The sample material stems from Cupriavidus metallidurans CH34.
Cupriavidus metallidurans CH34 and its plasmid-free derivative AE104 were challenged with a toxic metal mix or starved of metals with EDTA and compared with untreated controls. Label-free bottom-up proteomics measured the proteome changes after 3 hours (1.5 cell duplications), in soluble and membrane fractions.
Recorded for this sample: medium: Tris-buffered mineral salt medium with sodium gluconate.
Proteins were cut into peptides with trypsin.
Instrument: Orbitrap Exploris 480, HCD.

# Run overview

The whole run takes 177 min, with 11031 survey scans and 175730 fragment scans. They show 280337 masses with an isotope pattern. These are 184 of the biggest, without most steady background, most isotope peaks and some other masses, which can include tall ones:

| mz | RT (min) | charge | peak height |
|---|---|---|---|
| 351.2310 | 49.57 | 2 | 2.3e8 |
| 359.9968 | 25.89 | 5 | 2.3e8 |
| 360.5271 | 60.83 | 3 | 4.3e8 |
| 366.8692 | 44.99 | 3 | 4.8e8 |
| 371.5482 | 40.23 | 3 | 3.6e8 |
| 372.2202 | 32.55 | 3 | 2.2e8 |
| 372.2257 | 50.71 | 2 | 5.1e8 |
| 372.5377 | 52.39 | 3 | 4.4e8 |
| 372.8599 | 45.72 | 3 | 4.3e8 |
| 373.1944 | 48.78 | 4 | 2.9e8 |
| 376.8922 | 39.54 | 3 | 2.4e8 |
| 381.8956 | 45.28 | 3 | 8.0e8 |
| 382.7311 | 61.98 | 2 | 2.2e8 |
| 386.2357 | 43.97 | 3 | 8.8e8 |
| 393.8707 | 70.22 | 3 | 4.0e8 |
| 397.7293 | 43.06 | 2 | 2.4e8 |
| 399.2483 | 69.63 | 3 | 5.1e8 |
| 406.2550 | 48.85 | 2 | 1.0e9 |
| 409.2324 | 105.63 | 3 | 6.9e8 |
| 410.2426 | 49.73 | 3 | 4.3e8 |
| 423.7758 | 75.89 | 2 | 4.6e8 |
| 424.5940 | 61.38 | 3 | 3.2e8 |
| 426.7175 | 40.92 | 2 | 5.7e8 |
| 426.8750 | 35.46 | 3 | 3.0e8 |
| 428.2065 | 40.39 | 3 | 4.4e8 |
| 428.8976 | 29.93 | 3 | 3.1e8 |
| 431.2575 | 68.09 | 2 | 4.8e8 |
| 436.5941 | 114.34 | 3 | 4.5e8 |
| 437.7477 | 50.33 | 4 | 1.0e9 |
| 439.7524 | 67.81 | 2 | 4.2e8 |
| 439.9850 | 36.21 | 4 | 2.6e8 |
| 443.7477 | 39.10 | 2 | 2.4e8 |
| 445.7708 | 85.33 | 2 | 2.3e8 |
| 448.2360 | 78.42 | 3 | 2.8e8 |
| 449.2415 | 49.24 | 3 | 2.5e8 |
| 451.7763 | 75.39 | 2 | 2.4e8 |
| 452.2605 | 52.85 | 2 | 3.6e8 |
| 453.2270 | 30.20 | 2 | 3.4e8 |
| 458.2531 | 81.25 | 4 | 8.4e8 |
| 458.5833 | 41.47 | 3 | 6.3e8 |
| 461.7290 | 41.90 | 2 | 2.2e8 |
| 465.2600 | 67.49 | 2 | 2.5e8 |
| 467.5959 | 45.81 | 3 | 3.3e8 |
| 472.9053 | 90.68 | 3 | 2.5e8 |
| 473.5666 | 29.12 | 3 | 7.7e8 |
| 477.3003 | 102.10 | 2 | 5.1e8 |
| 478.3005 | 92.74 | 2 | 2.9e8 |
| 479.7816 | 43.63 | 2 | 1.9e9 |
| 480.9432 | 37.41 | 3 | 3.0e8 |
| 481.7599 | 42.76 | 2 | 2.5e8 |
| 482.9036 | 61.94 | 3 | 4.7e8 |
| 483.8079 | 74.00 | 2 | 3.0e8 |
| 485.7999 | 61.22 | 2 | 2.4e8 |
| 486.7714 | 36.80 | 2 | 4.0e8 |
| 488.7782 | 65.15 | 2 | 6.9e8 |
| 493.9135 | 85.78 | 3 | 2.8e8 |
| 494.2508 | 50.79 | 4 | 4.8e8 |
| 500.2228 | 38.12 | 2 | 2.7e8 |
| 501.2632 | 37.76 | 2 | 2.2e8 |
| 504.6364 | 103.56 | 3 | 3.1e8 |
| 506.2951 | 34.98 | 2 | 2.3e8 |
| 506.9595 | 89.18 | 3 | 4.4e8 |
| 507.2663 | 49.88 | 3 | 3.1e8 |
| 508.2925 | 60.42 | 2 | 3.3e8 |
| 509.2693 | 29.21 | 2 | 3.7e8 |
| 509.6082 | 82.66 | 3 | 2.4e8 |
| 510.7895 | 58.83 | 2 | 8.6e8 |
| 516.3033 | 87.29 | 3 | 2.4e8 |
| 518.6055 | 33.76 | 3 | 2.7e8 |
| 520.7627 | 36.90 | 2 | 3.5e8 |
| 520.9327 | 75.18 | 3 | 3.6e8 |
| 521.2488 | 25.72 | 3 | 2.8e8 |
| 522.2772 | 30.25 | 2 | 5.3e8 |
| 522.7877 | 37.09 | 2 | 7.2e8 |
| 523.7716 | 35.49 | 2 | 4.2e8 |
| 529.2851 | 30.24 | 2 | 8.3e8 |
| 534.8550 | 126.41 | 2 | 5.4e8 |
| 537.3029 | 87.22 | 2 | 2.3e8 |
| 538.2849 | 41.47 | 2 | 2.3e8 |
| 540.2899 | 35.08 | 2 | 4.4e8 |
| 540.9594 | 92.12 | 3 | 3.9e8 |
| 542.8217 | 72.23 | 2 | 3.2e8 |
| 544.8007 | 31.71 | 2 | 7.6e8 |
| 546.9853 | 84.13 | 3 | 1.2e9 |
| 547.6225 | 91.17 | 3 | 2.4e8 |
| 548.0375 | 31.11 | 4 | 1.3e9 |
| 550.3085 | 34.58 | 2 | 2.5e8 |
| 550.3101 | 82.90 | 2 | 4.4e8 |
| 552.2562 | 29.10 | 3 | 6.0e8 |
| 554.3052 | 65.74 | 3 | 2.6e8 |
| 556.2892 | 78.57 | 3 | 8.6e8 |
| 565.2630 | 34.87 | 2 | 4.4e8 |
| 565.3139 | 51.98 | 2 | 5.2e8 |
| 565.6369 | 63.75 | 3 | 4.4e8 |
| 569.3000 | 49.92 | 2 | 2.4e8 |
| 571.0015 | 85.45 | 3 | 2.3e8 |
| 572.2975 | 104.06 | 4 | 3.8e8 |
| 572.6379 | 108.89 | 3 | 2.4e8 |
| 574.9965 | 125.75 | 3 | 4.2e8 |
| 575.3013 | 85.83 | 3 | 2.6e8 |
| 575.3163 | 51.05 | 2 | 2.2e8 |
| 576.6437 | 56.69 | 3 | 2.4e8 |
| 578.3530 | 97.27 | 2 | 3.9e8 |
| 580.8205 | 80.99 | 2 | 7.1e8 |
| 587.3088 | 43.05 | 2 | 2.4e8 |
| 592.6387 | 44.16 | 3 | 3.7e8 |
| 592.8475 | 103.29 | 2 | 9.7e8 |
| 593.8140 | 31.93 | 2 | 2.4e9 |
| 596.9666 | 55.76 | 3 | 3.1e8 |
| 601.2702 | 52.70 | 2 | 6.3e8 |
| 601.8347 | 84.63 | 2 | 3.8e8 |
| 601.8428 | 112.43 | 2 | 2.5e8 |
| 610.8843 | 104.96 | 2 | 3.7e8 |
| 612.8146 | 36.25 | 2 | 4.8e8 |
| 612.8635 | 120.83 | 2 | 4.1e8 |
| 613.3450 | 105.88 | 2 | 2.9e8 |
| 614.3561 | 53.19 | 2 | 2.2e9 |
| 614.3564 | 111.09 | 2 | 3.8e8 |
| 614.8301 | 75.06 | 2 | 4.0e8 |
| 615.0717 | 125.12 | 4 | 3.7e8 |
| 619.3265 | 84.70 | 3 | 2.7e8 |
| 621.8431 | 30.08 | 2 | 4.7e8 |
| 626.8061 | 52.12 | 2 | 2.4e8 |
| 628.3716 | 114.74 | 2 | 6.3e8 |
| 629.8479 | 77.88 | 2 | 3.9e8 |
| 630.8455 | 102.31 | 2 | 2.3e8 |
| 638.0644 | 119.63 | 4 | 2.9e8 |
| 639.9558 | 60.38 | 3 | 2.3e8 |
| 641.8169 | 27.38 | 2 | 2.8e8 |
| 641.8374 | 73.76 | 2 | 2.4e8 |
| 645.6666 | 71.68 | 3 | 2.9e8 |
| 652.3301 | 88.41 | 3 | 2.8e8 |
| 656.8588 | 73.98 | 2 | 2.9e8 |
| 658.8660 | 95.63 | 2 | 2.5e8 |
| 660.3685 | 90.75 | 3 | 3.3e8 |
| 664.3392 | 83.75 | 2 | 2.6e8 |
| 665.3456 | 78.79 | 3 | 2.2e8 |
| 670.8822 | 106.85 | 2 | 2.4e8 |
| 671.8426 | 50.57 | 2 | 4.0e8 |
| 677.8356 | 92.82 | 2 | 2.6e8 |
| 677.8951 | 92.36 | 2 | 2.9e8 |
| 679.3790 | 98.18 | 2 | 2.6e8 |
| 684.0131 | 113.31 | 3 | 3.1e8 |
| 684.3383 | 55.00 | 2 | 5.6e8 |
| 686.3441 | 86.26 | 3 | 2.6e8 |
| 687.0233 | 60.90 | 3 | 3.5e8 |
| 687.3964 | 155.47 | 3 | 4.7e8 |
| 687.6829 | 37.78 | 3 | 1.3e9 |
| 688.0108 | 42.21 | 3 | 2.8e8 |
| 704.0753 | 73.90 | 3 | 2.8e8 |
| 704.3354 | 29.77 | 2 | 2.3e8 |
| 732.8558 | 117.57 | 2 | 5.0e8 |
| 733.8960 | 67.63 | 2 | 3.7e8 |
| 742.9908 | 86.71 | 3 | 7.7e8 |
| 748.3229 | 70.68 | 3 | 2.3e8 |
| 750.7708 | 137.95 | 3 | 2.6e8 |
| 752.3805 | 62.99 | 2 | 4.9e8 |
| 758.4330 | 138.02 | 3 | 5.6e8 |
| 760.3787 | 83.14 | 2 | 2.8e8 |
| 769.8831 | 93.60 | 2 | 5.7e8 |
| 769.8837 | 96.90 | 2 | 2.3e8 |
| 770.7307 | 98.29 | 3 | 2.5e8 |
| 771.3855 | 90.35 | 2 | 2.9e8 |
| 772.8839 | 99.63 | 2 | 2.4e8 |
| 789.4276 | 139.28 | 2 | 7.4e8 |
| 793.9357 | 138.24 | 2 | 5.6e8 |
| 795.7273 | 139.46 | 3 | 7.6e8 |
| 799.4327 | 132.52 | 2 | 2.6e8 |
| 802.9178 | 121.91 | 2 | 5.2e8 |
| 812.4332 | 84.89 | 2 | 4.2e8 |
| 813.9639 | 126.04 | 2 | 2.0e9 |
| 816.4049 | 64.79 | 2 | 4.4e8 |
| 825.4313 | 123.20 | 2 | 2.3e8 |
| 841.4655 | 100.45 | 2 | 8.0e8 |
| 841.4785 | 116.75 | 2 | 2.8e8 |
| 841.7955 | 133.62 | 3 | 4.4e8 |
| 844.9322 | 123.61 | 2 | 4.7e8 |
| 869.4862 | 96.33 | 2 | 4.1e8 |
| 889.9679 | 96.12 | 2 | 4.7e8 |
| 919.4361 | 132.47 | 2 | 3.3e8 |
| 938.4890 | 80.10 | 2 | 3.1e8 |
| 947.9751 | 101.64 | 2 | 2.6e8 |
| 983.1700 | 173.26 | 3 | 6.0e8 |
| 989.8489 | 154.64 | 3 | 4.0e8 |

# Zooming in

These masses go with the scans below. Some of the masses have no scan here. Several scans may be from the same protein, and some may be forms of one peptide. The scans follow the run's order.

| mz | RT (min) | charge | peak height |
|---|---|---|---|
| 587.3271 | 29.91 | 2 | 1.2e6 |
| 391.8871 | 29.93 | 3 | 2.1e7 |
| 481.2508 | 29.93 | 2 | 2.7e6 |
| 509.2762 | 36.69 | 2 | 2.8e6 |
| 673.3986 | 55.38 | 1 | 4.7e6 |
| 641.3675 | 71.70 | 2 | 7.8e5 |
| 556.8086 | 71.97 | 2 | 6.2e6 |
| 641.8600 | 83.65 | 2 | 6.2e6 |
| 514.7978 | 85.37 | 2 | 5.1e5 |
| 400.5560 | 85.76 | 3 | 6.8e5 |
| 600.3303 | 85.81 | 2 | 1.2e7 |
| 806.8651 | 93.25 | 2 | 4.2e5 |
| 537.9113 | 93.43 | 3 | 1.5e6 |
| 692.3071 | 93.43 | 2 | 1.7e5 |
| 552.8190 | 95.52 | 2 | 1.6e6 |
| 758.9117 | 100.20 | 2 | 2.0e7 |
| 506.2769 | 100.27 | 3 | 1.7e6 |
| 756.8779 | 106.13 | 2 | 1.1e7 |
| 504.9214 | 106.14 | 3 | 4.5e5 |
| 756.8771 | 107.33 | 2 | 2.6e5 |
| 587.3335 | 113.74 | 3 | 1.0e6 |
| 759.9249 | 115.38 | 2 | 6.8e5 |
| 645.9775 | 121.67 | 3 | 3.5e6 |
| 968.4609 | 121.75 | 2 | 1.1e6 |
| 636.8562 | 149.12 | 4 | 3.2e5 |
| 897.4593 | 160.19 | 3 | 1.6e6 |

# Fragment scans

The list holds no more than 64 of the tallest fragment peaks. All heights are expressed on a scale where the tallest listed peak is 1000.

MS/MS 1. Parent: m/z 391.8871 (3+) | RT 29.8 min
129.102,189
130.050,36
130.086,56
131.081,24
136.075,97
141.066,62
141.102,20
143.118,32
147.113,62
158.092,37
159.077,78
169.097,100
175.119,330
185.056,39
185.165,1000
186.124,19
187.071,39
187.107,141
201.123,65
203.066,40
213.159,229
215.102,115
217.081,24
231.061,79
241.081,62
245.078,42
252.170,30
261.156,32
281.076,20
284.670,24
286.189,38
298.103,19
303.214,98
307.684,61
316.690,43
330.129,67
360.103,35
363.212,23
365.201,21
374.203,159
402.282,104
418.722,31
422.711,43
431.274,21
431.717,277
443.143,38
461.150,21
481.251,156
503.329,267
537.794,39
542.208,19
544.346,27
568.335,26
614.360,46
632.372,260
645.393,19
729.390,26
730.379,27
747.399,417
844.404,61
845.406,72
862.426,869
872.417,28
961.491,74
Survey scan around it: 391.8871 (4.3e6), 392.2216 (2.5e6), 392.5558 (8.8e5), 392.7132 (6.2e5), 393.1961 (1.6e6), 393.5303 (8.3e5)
Call: VLVDDETVKR, probability 0.99
What each peak is: {"158.092": "y1-NH3", "175.119": "y1", "185.165": "a2", "187.107": "VD-CO internal", "201.123": "TV internal", "203.066": "DD-CO internal", "213.159": "b2", "215.102": "VD internal", "217.081": "DE-CO internal", "231.061": "DD internal", "245.078": "DE internal", "252.170": "y4++", "286.189": "y2-NH3", "303.214": "y2", "307.684": "y5-H2O++", "316.690": "y5++", "330.129": "VDD internal", "360.103": "DDE internal", "365.201": "y6-H2O++", "374.203": "y6++", "402.282": "y3", "422.711": "y7-H2O++", "431.717": "y7++", "461.150": "DDET internal", "481.251": "y8++", "503.329": "y4", "537.794": "y9++", "614.360": "y5-H2O", "632.372": "y5", "729.390": "y6-H2O", "730.379": "y6-NH3", "747.399": "y6", "845.406": "y7-NH3", "862.426": "y7", "961.491": "y8"}

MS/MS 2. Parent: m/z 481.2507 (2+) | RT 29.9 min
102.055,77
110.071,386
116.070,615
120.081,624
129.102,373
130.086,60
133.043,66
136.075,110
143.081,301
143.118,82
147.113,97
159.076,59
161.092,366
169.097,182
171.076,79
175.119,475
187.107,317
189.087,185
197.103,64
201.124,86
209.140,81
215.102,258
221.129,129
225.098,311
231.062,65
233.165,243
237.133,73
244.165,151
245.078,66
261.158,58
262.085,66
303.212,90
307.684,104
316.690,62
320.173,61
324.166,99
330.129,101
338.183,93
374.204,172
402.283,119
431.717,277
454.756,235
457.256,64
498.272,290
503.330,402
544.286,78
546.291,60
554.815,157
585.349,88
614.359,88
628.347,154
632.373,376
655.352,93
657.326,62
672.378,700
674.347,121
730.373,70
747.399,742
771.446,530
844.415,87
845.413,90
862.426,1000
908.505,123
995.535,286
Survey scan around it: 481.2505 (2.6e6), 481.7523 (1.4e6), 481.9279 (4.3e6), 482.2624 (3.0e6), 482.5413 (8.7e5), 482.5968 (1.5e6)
Relative to scan 1, the neutral mass is about 212.15 Da lighter. The two peak together, so the shorter may have broken off the longer in the ion source. Recurring here: scan 1's y3, y4, y5, y5++, y6, y6++, y7 and y7++.
Call: VDDETVKR, probability 0.99
What each peak is: {"102.055": "imm(E)", "175.119": "y1", "187.107": "a2", "215.102": "b2", "303.212": "y2", "307.684": "y5-H2O++", "316.690": "y5++", "330.129": "b3", "374.204": "y6++", "402.283": "y3", "431.717": "y7++", "503.330": "y4", "614.359": "y5-H2O", "632.373": "y5", "730.373": "y6-NH3", "747.399": "y6", "844.415": "y7-H2O", "845.413": "y7-H2O isotope", "862.426": "y7"}

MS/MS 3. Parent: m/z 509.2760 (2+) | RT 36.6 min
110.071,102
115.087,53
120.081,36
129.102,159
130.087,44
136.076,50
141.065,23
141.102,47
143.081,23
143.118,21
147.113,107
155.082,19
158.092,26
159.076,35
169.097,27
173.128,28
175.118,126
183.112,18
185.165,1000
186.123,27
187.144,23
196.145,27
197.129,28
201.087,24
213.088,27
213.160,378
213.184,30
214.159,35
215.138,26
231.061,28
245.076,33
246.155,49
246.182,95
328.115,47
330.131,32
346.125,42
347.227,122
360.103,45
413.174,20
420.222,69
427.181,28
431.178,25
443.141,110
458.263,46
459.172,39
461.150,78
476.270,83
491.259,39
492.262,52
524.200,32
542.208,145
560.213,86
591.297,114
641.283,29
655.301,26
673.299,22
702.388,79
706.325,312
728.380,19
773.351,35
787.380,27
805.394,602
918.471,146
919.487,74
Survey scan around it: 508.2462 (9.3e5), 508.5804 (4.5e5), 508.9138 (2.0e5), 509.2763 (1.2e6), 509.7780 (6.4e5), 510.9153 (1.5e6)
Relative to scan 1, this peptide measures about 156.10 Da lighter. Recurring here: that scan's b2. Moved by the same mass: scan 1's y2 to 147.113 (y1 here), y3 to 246.182 (y2 here), y4 to 347.227 (y3 here), y5 to 476.270 (y4 here), y6 to 591.297 (y5 here).
Call: VLVDDETVK, probability 0.99
What each peak is: {"129.102": "y1-H2O", "130.087": "y1-NH3", "147.113": "y1", "185.165": "a2", "213.160": "b2", "231.061": "DD internal", "245.076": "DE internal", "246.182": "y2", "328.115": "DET-H2O internal", "330.131": "VDD internal", "346.125": "DET internal", "347.227": "y3", "360.103": "DDE internal", "458.263": "y4-H2O", "459.172": "VDDE internal", "461.150": "DDET internal", "476.270": "y4", "591.297": "y5", "706.325": "y6", "787.380": "y7-H2O", "805.394": "y7", "918.471": "y8"}

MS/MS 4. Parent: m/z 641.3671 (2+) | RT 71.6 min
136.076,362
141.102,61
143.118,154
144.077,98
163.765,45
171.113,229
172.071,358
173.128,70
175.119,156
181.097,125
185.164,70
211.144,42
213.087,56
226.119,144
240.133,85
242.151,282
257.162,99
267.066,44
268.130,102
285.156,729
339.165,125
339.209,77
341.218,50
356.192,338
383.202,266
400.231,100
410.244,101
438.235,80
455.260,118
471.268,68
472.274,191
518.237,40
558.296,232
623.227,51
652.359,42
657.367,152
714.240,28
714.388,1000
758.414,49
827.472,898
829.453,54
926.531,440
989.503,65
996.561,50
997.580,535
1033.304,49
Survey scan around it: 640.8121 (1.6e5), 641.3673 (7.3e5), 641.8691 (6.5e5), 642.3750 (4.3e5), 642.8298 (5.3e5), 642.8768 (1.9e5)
Call: NGLAVIGVSAPQR, probability 0.99
What each peak is: {"143.118": "GL-CO internal", "144.077": "a2", "171.113": "GL internal", "172.071": "b2", "175.119": "y1", "226.119": "PQ internal", "242.151": "GLA internal", "257.162": "a3", "268.130": "b3-NH3", "285.156": "b3", "339.165": "b4-NH3", "341.218": "GLAV internal", "356.192": "b4", "383.202": "y3-NH3", "400.231": "y3", "438.235": "b5-NH3", "455.260": "b5", "471.268": "y4", "558.296": "y5", "657.367": "y6", "714.388": "y7", "827.472": "y8", "926.531": "y9", "997.580": "y10"}

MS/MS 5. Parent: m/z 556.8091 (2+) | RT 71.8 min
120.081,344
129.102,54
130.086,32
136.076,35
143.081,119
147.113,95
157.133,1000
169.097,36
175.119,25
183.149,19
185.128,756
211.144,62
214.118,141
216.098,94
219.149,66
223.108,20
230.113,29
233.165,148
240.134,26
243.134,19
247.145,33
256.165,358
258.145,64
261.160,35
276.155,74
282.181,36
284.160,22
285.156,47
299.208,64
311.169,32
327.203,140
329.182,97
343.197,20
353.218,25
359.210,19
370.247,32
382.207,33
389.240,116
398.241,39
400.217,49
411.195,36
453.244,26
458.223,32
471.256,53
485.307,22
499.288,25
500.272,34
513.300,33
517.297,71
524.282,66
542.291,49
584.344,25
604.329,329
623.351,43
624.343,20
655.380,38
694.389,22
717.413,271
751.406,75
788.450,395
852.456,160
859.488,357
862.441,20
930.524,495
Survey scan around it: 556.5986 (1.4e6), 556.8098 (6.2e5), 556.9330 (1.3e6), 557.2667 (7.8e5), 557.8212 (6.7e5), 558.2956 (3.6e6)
Call: FLTGAVSYVR, probability 0.90
What each peak is: {"120.081": "imm(F)", "136.076": "imm(Y)", "175.119": "y1", "233.165": "a2", "261.160": "b2", "524.282": "y4", "623.351": "y5", "694.389": "y6", "751.406": "y7", "852.456": "y8"}

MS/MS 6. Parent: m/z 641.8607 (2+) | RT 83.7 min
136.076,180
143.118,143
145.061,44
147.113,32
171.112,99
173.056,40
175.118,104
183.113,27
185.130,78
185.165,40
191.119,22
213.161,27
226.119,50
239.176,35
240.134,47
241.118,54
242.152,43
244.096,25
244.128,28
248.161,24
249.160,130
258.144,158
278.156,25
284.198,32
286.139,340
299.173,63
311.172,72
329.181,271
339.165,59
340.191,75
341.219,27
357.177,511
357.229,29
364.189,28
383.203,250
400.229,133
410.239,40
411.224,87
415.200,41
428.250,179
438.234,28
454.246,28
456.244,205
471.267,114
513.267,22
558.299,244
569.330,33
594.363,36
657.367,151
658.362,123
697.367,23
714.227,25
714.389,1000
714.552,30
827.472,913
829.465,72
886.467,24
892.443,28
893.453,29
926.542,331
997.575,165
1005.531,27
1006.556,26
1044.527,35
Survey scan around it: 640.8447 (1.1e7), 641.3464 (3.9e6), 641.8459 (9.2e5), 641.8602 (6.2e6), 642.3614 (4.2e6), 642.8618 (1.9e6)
Relative to scan 4, the neutral mass is about 0.99 Da heavier. The peaks in common include that scan's y3, y4, y5, y6, y7, y8, y9 and y10. Shifted by that mass: scan 4's b2 to 173.056, b3 to 286.139, b4 to 357.177, b5 to 456.244.
Call: N[+0.9840]GLAVIGVSAPQR, probability 0.99
What each peak is: {"143.118": "GL-CO internal", "145.061": "a2", "171.112": "GL internal", "173.056": "b2", "175.118": "y1", "185.130": "LA internal", "185.165": "VI-CO internal", "213.161": "VI internal", "226.119": "PQ internal", "242.152": "GLA internal", "244.128": "GVS internal", "258.144": "a3", "284.198": "LAV internal", "286.139": "b3", "329.181": "a4", "339.165": "b4-H2O", "341.219": "GLAV internal", "357.177": "b4", "383.203": "y3-NH3", "400.229": "y3", "428.250": "a5", "438.234": "b5-H2O", "456.244": "b5", "471.267": "y4", "558.299": "y5", "569.330": "b6", "657.367": "y6", "697.367": "y7-NH3", "714.389": "y7", "827.472": "y8", "926.542": "y9", "997.575": "y10"}

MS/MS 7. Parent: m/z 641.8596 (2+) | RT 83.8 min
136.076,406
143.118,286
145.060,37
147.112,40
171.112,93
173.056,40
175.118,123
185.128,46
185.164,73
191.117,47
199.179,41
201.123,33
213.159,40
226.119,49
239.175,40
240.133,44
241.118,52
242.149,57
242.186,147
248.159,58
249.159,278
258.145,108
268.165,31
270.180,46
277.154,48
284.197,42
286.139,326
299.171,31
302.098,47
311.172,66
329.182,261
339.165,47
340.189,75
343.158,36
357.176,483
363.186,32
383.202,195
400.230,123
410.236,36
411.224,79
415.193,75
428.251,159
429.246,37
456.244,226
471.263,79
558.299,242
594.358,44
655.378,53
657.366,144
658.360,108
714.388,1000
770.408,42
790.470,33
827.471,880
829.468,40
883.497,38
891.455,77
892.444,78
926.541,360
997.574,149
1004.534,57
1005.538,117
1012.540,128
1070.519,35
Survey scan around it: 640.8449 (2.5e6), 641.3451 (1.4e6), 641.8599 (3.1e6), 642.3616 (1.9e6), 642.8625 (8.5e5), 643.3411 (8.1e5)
The same precursor as scan 6 and at about the same time. The peaks in common include scan 6's y3, y4, y5, y6, y7, y8, y9 and y10.
Call: N[+0.9840]GLAVIGVSAPQR, probability 0.99
What each peak is: {"143.118": "GL-CO internal", "145.060": "a2", "171.112": "GL internal", "173.056": "b2", "175.118": "y1", "185.128": "LA internal", "185.164": "VI-CO internal", "213.159": "VI internal", "226.119": "PQ internal", "242.149": "GLA internal", "258.145": "a3", "270.180": "VIG internal", "284.197": "LAV internal", "286.139": "b3", "329.182": "a4", "339.165": "b4-H2O", "357.176": "b4", "383.202": "y3-NH3", "400.230": "y3", "428.251": "a5", "456.244": "b5", "471.263": "y4", "558.299": "y5", "657.366": "y6", "714.388": "y7", "827.471": "y8", "926.541": "y9", "997.574": "y10"}

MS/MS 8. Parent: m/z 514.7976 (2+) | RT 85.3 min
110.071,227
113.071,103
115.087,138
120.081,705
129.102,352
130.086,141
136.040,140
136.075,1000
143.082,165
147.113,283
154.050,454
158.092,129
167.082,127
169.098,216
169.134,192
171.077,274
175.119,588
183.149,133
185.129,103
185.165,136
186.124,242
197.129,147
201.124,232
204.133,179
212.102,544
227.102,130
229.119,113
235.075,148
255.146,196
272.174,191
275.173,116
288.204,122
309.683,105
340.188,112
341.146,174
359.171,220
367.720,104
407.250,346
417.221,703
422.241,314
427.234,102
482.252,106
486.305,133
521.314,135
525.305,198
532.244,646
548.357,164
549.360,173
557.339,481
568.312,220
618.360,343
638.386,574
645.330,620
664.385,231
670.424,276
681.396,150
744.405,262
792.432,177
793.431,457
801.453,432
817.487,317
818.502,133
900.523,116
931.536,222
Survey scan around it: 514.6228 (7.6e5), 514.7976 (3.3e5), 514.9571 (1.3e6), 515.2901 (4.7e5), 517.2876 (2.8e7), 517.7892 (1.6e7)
Call: PNFLATIPR, probability 0.99
What each peak is: {"120.081": "imm(F)", "158.092": "y1-NH3", "175.119": "y1", "212.102": "b2", "255.146": "y2-NH3", "272.174": "y2", "359.171": "b3", "486.305": "y4", "557.339": "y5", "670.424": "y6", "817.487": "y7", "931.536": "y8"}

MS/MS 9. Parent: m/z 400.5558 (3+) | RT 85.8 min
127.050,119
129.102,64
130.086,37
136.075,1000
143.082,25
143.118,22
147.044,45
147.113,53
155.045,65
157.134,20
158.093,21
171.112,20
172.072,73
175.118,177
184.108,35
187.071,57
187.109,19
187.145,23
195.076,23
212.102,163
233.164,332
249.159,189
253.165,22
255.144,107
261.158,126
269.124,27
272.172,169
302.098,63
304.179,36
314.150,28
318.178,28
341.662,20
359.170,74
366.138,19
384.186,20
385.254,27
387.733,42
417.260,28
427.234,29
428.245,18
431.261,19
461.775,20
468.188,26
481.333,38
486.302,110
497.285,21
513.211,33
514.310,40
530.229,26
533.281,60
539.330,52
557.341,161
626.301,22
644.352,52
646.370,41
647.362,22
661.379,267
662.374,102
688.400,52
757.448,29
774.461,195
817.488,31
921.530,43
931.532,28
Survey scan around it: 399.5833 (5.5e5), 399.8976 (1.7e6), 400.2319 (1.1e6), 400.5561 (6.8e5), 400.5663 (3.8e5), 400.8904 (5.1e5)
Compared with scan 8, this peptide measures about 171.06 Da heavier. Shared peaks include scan 8's y1, y2, y4, y5, y7 and y8. Shifted by that mass: scan 8's b3 to 530.229 (b5 here).
Call: GNPNFLATIPR, probability 0.99
What each peak is: {"155.045": "b2-NH3", "158.093": "y1-NH3", "172.072": "b2", "175.118": "y1", "255.144": "y2-NH3", "269.124": "b3", "272.172": "y2", "359.170": "PNF internal", "366.138": "b4-NH3", "385.254": "y3", "486.302": "y4", "513.211": "b5-NH3", "530.229": "b5", "539.330": "y5-H2O", "557.341": "y5", "626.301": "b6-NH3", "817.488": "y7", "931.532": "y8"}

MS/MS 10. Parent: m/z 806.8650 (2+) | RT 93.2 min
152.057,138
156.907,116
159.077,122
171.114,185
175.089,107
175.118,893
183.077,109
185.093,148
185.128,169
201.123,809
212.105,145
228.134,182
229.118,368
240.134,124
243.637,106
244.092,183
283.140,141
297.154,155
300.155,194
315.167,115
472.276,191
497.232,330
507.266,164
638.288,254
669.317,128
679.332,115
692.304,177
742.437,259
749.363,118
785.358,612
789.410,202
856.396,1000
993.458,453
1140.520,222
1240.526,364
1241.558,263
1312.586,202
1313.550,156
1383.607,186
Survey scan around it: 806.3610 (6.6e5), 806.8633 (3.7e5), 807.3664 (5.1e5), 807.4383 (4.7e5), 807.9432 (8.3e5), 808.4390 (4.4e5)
Call: DLAGDFHAFYNADR via the M+1 peak, probability 0.99
What each peak is: {"175.118": "y1", "185.128": "LA internal", "201.123": "a2", "229.118": "b2", "244.092": "AGD internal", "300.155": "b3", "497.232": "y8++", "638.288": "y5", "692.304": "y12++", "785.358": "y6", "856.396": "y7", "993.458": "y8", "1140.520": "y9", "1312.586": "y11", "1383.607": "y12"}

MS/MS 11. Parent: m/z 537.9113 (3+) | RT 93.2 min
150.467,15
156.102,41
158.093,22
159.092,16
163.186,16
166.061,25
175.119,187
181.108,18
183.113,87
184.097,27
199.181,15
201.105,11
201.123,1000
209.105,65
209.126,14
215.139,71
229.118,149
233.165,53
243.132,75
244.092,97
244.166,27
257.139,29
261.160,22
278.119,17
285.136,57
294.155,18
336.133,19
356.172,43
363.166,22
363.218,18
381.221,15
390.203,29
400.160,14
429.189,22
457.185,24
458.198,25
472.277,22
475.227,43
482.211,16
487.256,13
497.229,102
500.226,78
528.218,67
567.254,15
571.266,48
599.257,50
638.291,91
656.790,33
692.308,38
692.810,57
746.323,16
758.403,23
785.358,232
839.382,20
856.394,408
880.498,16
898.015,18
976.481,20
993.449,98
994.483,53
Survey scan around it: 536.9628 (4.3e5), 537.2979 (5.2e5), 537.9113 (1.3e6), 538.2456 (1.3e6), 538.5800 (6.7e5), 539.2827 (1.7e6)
Call: DLAGDFHAFYNADR, probability 0.99
What each peak is: {"158.093": "y1-NH3", "175.119": "y1", "181.108": "HA-CO internal", "201.123": "a2", "209.105": "HA internal", "229.118": "b2", "244.092": "AGD internal", "257.139": "FH-CO internal", "285.136": "FH internal", "356.172": "FHA internal", "400.160": "DFH internal", "457.185": "GDFH internal", "458.198": "y4-NH3", "475.227": "y4", "497.229": "y8++", "638.291": "y5", "656.790": "y11++", "692.308": "y12++", "692.810": "y12++ isotope", "785.358": "y6", "856.394": "y7", "993.449": "y8"}

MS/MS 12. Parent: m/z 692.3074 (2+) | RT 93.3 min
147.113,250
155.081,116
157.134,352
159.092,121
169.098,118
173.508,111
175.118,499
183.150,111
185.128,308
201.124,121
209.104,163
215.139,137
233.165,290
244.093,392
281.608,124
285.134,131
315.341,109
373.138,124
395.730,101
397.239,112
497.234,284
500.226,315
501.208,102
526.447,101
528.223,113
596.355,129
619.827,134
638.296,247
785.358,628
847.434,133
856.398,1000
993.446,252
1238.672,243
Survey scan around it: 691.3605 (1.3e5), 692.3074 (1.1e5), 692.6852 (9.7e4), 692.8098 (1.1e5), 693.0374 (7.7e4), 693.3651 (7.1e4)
Compared with scan 11, this peptide measures about 228.11 Da lighter. The two peak together, so the shorter may have broken off the longer in the ion source. Shared peaks include that scan's y1, y5, y6, y7, y8 and y8++.
Call: AGDFHAFYNADR, probability 0.99
What each peak is: {"175.118": "y1", "209.104": "HA internal", "244.093": "b3", "285.134": "FH internal", "497.234": "y8++", "500.226": "a5", "528.223": "b5", "638.296": "y5", "785.358": "y6", "856.398": "y7", "993.446": "y8"}

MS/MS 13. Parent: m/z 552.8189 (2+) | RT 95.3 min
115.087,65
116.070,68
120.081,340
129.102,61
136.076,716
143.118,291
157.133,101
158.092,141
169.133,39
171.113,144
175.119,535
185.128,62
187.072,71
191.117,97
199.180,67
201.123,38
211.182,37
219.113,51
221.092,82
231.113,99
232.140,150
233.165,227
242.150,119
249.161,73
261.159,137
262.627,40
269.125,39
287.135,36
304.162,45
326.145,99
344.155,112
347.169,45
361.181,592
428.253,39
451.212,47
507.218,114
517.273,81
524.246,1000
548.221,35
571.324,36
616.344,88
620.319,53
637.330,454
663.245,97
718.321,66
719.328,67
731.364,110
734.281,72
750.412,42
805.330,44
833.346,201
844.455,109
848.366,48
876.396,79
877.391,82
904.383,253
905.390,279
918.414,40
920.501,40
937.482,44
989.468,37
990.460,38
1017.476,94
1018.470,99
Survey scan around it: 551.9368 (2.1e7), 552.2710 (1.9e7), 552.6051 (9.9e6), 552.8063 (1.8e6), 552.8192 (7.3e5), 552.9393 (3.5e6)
Call: no reliable match

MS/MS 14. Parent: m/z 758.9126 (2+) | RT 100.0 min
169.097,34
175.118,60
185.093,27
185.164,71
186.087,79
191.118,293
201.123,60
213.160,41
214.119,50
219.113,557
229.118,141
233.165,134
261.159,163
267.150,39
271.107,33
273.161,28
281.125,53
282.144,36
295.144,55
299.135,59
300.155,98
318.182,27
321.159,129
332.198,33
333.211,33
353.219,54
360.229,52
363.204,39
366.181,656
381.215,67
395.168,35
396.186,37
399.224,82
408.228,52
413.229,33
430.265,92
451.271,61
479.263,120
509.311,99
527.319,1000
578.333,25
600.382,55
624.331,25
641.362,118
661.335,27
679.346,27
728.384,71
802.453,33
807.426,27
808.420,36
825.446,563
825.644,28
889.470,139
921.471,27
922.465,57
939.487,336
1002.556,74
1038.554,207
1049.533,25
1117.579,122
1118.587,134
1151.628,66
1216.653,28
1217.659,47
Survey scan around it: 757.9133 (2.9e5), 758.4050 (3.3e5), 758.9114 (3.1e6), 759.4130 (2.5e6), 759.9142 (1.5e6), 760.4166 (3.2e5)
Call: AFFLVNPSNPPSVK, probability 0.99
What each peak is: {"185.093": "PS internal", "185.164": "LV-CO internal", "191.118": "a2", "213.160": "LV internal", "214.119": "VN internal", "219.113": "b2", "233.165": "FL-CO internal", "261.159": "FL internal", "267.150": "FF-CO internal", "281.125": "NPS-H2O internal", "282.144": "PPS internal", "295.144": "FF internal", "299.135": "NPS internal", "333.211": "y3", "360.229": "FLV internal", "366.181": "b3", "381.215": "PPSV internal", "396.186": "PSNP internal", "408.228": "FFL internal", "413.229": "y8++", "430.265": "y4", "451.271": "a4", "479.263": "b4", "509.311": "y5-H2O", "527.319": "y5", "578.333": "b5", "624.331": "y6-NH3", "641.362": "y6", "807.426": "y8-H2O", "808.420": "y8-NH3", "825.446": "y8", "921.471": "y9-H2O", "922.465": "y9-NH3", "939.487": "y9", "1038.554": "y10", "1151.628": "y11"}

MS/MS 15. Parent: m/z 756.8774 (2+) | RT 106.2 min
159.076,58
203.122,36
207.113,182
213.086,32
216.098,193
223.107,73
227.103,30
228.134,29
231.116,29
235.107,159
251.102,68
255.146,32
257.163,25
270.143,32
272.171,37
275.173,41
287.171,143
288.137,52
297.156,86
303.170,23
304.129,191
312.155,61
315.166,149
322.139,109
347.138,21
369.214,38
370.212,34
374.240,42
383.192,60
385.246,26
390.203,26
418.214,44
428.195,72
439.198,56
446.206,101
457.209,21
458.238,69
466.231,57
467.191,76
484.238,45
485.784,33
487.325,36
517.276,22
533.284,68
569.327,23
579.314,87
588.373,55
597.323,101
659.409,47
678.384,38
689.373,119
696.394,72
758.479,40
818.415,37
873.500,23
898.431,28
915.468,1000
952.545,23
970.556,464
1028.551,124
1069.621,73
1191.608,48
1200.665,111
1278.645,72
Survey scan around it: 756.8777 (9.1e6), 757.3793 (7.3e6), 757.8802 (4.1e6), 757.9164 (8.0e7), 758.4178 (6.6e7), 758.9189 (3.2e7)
Call: SFSYLPEGVGGFPR, probability 0.99
What each peak is: {"207.113": "a2", "223.107": "SY-CO internal", "227.103": "PE internal", "235.107": "b2", "251.102": "SY internal", "255.146": "y2-NH3", "272.171": "y2", "304.129": "b3-H2O", "322.139": "b3", "383.192": "PEGV internal", "458.238": "y9++", "467.191": "b4-H2O", "533.284": "y5", "689.373": "y7", "818.415": "y8", "915.468": "y9", "1028.551": "y10", "1191.608": "y11", "1278.645": "y12"}

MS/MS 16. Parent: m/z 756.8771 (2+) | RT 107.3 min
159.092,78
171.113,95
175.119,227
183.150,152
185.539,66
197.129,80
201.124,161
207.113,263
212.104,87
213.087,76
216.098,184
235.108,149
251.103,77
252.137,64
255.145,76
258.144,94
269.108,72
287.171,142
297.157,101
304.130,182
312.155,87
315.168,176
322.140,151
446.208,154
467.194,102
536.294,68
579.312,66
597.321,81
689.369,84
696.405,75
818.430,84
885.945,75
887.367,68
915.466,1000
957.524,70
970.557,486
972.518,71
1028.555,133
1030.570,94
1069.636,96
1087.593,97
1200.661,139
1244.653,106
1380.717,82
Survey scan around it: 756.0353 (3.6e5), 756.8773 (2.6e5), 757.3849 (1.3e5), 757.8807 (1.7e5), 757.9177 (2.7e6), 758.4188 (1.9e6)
The same precursor as scan 15. Recurring here: scan 15's b2, b3, y7, y9 and y10.
Call: SFSYLPEGVGGFPR, probability 0.99
What each peak is: {"175.119": "y1", "207.113": "a2", "235.108": "b2", "251.103": "SY internal", "255.145": "y2-NH3", "304.130": "b3-H2O", "322.140": "b3", "467.194": "b4-H2O", "689.369": "y7", "915.466": "y9", "1028.555": "y10"}

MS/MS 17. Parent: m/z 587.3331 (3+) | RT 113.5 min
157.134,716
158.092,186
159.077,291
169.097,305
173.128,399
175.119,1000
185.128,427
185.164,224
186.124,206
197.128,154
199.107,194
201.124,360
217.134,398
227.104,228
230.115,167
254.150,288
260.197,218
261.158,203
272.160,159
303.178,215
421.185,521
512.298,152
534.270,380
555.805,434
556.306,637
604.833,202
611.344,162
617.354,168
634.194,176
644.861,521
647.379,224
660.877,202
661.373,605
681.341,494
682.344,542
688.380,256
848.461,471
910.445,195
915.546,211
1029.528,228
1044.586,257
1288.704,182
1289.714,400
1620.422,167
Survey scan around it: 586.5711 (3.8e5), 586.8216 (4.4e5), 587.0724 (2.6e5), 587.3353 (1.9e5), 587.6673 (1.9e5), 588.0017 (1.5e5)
Call: LASLSPFELK[+57.0215]DELIK, probability 0.70
What each peak is: {"157.134": "a2", "185.128": "b2", "254.150": "b3-H2O", "260.197": "y2", "272.160": "b3", "617.354": "y5", "644.861": "y10++", "688.380": "y11++", "915.546": "y7", "1044.586": "y8", "1288.704": "y10"}

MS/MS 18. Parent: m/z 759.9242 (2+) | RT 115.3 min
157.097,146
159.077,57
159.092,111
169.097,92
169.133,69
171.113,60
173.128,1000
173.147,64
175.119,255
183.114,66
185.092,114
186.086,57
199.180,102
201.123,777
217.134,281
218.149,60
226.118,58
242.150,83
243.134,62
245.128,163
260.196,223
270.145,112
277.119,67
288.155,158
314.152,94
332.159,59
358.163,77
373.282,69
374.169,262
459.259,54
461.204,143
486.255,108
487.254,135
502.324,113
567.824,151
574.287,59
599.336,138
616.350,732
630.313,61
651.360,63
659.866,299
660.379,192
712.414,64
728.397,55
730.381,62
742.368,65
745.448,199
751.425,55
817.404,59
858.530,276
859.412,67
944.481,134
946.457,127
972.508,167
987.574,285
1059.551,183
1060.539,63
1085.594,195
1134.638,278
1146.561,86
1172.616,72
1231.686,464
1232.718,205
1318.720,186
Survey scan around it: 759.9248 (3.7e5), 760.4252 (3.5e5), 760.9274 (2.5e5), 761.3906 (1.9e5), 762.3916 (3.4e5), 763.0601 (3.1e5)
Call: SLSPFELKDELIK, probability 0.99
What each peak is: {"157.097": "SP-CO internal", "173.128": "a2", "183.114": "b2-H2O", "185.092": "SP internal", "201.123": "b2", "217.134": "PF-CO internal", "243.134": "EL internal", "245.128": "PF internal", "260.196": "y2", "270.145": "b3-H2O", "277.119": "FE internal", "288.155": "b3", "314.152": "SPF-H2O internal", "332.159": "SPF internal", "358.163": "DEL internal", "373.282": "y3", "374.169": "PFE internal", "461.204": "SPFE internal", "486.255": "ELKD internal", "487.254": "PFEL internal", "502.324": "y4", "567.824": "y9++", "599.336": "y5-H2O", "616.350": "y10++", "651.360": "y11-NH3++", "659.866": "y11++", "730.381": "PFELKD internal", "745.448": "y6", "858.530": "y7", "987.574": "y8", "1134.638": "y9", "1146.561": "b10", "1231.686": "y10", "1318.720": "y11"}

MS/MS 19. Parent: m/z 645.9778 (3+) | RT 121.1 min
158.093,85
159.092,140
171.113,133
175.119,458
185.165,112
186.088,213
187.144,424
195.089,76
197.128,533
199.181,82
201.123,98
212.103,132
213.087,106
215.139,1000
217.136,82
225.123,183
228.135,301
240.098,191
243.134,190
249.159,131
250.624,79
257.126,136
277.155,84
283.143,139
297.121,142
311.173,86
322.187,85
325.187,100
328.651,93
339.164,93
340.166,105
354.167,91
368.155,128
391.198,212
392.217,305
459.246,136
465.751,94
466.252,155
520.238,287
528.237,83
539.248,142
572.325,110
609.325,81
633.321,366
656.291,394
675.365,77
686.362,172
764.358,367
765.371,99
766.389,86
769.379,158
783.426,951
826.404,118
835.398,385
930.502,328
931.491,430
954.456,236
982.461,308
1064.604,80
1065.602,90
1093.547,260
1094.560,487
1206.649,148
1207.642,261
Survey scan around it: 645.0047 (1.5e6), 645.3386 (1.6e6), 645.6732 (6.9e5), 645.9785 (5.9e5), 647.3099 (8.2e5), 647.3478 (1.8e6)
Call: HGFWQLGQFAMIESER, probability 0.99
What each peak is: {"158.093": "y1-NH3", "159.092": "imm(W)", "175.119": "y1", "195.089": "b2", "328.651": "b5++", "391.198": "y3", "520.238": "y4", "528.237": "b4", "633.321": "y5", "656.291": "b5", "764.358": "y6", "769.379": "b6", "826.404": "b7", "835.398": "y7", "954.456": "b8", "982.461": "y8"}

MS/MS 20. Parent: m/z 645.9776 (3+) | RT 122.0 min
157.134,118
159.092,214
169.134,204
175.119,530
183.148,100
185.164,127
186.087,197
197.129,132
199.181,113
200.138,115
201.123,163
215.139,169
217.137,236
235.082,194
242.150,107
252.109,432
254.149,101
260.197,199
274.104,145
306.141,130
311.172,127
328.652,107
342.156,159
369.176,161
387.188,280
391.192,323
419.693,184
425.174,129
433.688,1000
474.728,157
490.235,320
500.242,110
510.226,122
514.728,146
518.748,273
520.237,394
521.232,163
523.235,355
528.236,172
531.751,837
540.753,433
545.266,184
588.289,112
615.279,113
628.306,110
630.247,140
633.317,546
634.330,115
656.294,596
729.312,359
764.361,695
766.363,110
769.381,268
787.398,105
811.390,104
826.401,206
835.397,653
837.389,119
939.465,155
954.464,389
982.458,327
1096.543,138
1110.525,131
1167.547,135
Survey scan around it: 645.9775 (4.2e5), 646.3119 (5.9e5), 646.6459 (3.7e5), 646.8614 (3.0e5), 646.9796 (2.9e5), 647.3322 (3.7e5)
Same precursor as scan 19. Recurring here: scan 19's b8, y1, y3, y4, y5, y6, y7 and y8.
Call: HGFWQLGQFAMIESER, probability 0.99
What each peak is: {"159.092": "imm(W)", "175.119": "y1", "186.087": "GQ internal", "242.150": "QL internal", "252.109": "y4-NH3++", "328.652": "b5++", "342.156": "b3", "391.192": "y3", "500.242": "a4", "510.226": "b4-H2O", "520.237": "y4", "528.236": "b4", "633.317": "y5", "656.294": "b5", "764.361": "y6", "769.381": "b6", "826.401": "b7", "835.397": "y7", "954.464": "b8", "982.458": "y8", "1110.525": "y9", "1167.547": "y10"}

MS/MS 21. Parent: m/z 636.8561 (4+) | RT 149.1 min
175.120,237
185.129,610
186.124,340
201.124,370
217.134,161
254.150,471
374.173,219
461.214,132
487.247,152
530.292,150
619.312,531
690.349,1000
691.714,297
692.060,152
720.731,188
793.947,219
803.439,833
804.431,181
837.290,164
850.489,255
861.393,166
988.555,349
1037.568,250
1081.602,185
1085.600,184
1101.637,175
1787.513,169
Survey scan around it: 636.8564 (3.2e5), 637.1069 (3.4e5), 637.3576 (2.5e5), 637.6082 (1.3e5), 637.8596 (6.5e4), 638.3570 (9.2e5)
Call: LASLSPFELKDELIK[+57.0215]LAGSVSNR, probability 0.75
What each peak is: {"175.120": "y1", "185.129": "b2", "201.124": "SL internal", "254.150": "b3-H2O", "374.173": "PFE internal", "619.312": "y6", "690.349": "y7", "691.714": "y18+++", "720.731": "y19+++", "793.947": "y14++", "803.439": "y8", "850.489": "y15++", "988.555": "y9", "1101.637": "y10"}

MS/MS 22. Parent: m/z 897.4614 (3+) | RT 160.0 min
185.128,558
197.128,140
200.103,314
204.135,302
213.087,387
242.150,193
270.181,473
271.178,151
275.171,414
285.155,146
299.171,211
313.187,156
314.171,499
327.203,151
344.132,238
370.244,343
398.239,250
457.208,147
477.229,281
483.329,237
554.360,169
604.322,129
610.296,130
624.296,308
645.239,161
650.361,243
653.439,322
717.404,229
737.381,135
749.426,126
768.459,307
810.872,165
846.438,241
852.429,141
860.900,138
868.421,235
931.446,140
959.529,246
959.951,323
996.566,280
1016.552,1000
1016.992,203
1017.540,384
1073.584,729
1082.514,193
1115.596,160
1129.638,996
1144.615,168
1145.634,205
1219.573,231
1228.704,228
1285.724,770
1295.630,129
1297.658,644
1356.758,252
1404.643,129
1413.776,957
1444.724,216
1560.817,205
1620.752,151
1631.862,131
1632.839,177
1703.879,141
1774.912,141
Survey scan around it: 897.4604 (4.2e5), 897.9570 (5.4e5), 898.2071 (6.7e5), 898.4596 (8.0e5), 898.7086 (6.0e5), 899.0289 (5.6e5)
Call: LAEFPDMLAAASSELAPHAVAFYLR, probability 0.90
What each peak is: {"185.128": "b2", "271.178": "y2-NH3", "314.171": "b3", "1073.584": "y9", "1144.615": "y10", "1560.817": "y14", "1631.862": "y15"}
Likely also present: KAGIIAVDLDEGDFLIGAAVTDGQHDVMLFSDAGK, 4+, precursor 897.96. Ions: y2 204.135, y3 275.171, b4 370.244, y5 477.229, b5 483.329, y6 624.296, b7 653.439, y7 737.381, b8 768.459, y8 868.421, b10 996.566, y10 1082.514, y11 1219.573, b13 1297.658, b14 1444.724

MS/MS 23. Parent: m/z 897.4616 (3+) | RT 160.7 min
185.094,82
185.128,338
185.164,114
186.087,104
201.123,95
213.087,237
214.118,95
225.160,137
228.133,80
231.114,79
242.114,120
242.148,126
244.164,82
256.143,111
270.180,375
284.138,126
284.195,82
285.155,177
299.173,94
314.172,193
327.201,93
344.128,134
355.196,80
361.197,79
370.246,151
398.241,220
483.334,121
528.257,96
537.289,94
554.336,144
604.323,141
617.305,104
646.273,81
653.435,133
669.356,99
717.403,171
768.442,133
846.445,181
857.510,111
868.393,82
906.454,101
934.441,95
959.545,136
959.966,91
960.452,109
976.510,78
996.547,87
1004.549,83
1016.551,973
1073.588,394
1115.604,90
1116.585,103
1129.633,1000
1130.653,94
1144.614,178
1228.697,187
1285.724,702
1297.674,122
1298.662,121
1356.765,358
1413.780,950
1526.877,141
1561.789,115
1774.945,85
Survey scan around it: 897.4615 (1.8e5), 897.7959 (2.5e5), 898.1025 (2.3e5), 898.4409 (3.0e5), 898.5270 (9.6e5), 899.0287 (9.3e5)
The same precursor as scan 22. Recurring here: that scan's b2, b3, y9 and y10.
Call: LAEFPDMLAAASSELAPHAVAFYLR, probability 0.60
What each peak is: {"185.128": "b2", "314.172": "b3", "537.289": "y9++", "768.442": "y6", "1073.588": "y9", "1144.614": "y10"}

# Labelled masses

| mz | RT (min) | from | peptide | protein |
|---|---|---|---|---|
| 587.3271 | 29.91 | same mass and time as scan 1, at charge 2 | VLVDDETVKR | argS |
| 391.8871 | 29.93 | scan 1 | VLVDDETVKR | argS |
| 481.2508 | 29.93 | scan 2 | VDDETVKR | argS |
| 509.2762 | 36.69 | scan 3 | VLVDDETVK | argS |
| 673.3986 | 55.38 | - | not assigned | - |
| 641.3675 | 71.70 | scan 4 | NGLAVIGVSAPQR | argS |
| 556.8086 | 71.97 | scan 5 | FLTGAVSYVR | asdA |
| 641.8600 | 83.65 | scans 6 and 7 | N[+0.9840]GLAVIGVSAPQR | argS |
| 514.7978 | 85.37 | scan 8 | PNFLATIPR | asdA |
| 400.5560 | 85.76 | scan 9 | GNPNFLATIPR | asdA |
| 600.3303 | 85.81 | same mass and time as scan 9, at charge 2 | GNPNFLATIPR | asdA |
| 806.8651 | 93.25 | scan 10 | DLAGDFHAFYNADR via the M+1 peak | argS |
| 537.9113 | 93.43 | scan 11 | DLAGDFHAFYNADR | argS |
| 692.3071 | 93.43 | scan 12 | AGDFHAFYNADR | argS |
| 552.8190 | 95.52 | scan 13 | not assigned | - |
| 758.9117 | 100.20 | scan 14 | AFFLVNPSNPPSVK | asdA |
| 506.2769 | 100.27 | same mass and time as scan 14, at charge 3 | AFFLVNPSNPPSVK | asdA |
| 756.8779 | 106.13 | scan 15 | SFSYLPEGVGGFPR | asdA |
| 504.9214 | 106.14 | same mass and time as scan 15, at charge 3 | SFSYLPEGVGGFPR | asdA |
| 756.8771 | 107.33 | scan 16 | SFSYLPEGVGGFPR | asdA |
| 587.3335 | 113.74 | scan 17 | LASLSPFELK[+57.0215]DELIK (uncertain) | asdA, if the peptide is right |
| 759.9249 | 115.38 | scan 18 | SLSPFELKDELIK | asdA |
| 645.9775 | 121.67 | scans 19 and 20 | HGFWQLGQFAMIESER | asdA |
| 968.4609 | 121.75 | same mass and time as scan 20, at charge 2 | HGFWQLGQFAMIESER | asdA |
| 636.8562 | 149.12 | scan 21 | LASLSPFELKDELIK[+57.0215]LAGSVSNR (uncertain) | asdA, if the peptide is right |
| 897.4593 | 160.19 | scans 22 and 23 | LAEFPDMLAAASSELAPHAVAFYLR | argS |

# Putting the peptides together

- Scans 1, 2, 3, 4, 6, 7, 10, 11, 12 and 22: 7 peptides of Arginine--tRNA ligase (argS, Q1LS94). These scans cover residues 519-567 and 582-594 of its 602 residues. Scan 23 may belong here too.
- Scans 5, 8, 9, 14, 15, 16, 18, 19 and 20: 7 peptides of Aminotransferase (asdA, Q1LLW3). These scans cover residues 11-23, 39-79, 102-111 and 248-261 of its 538 residues. Scans 17 and 21 may belong here too.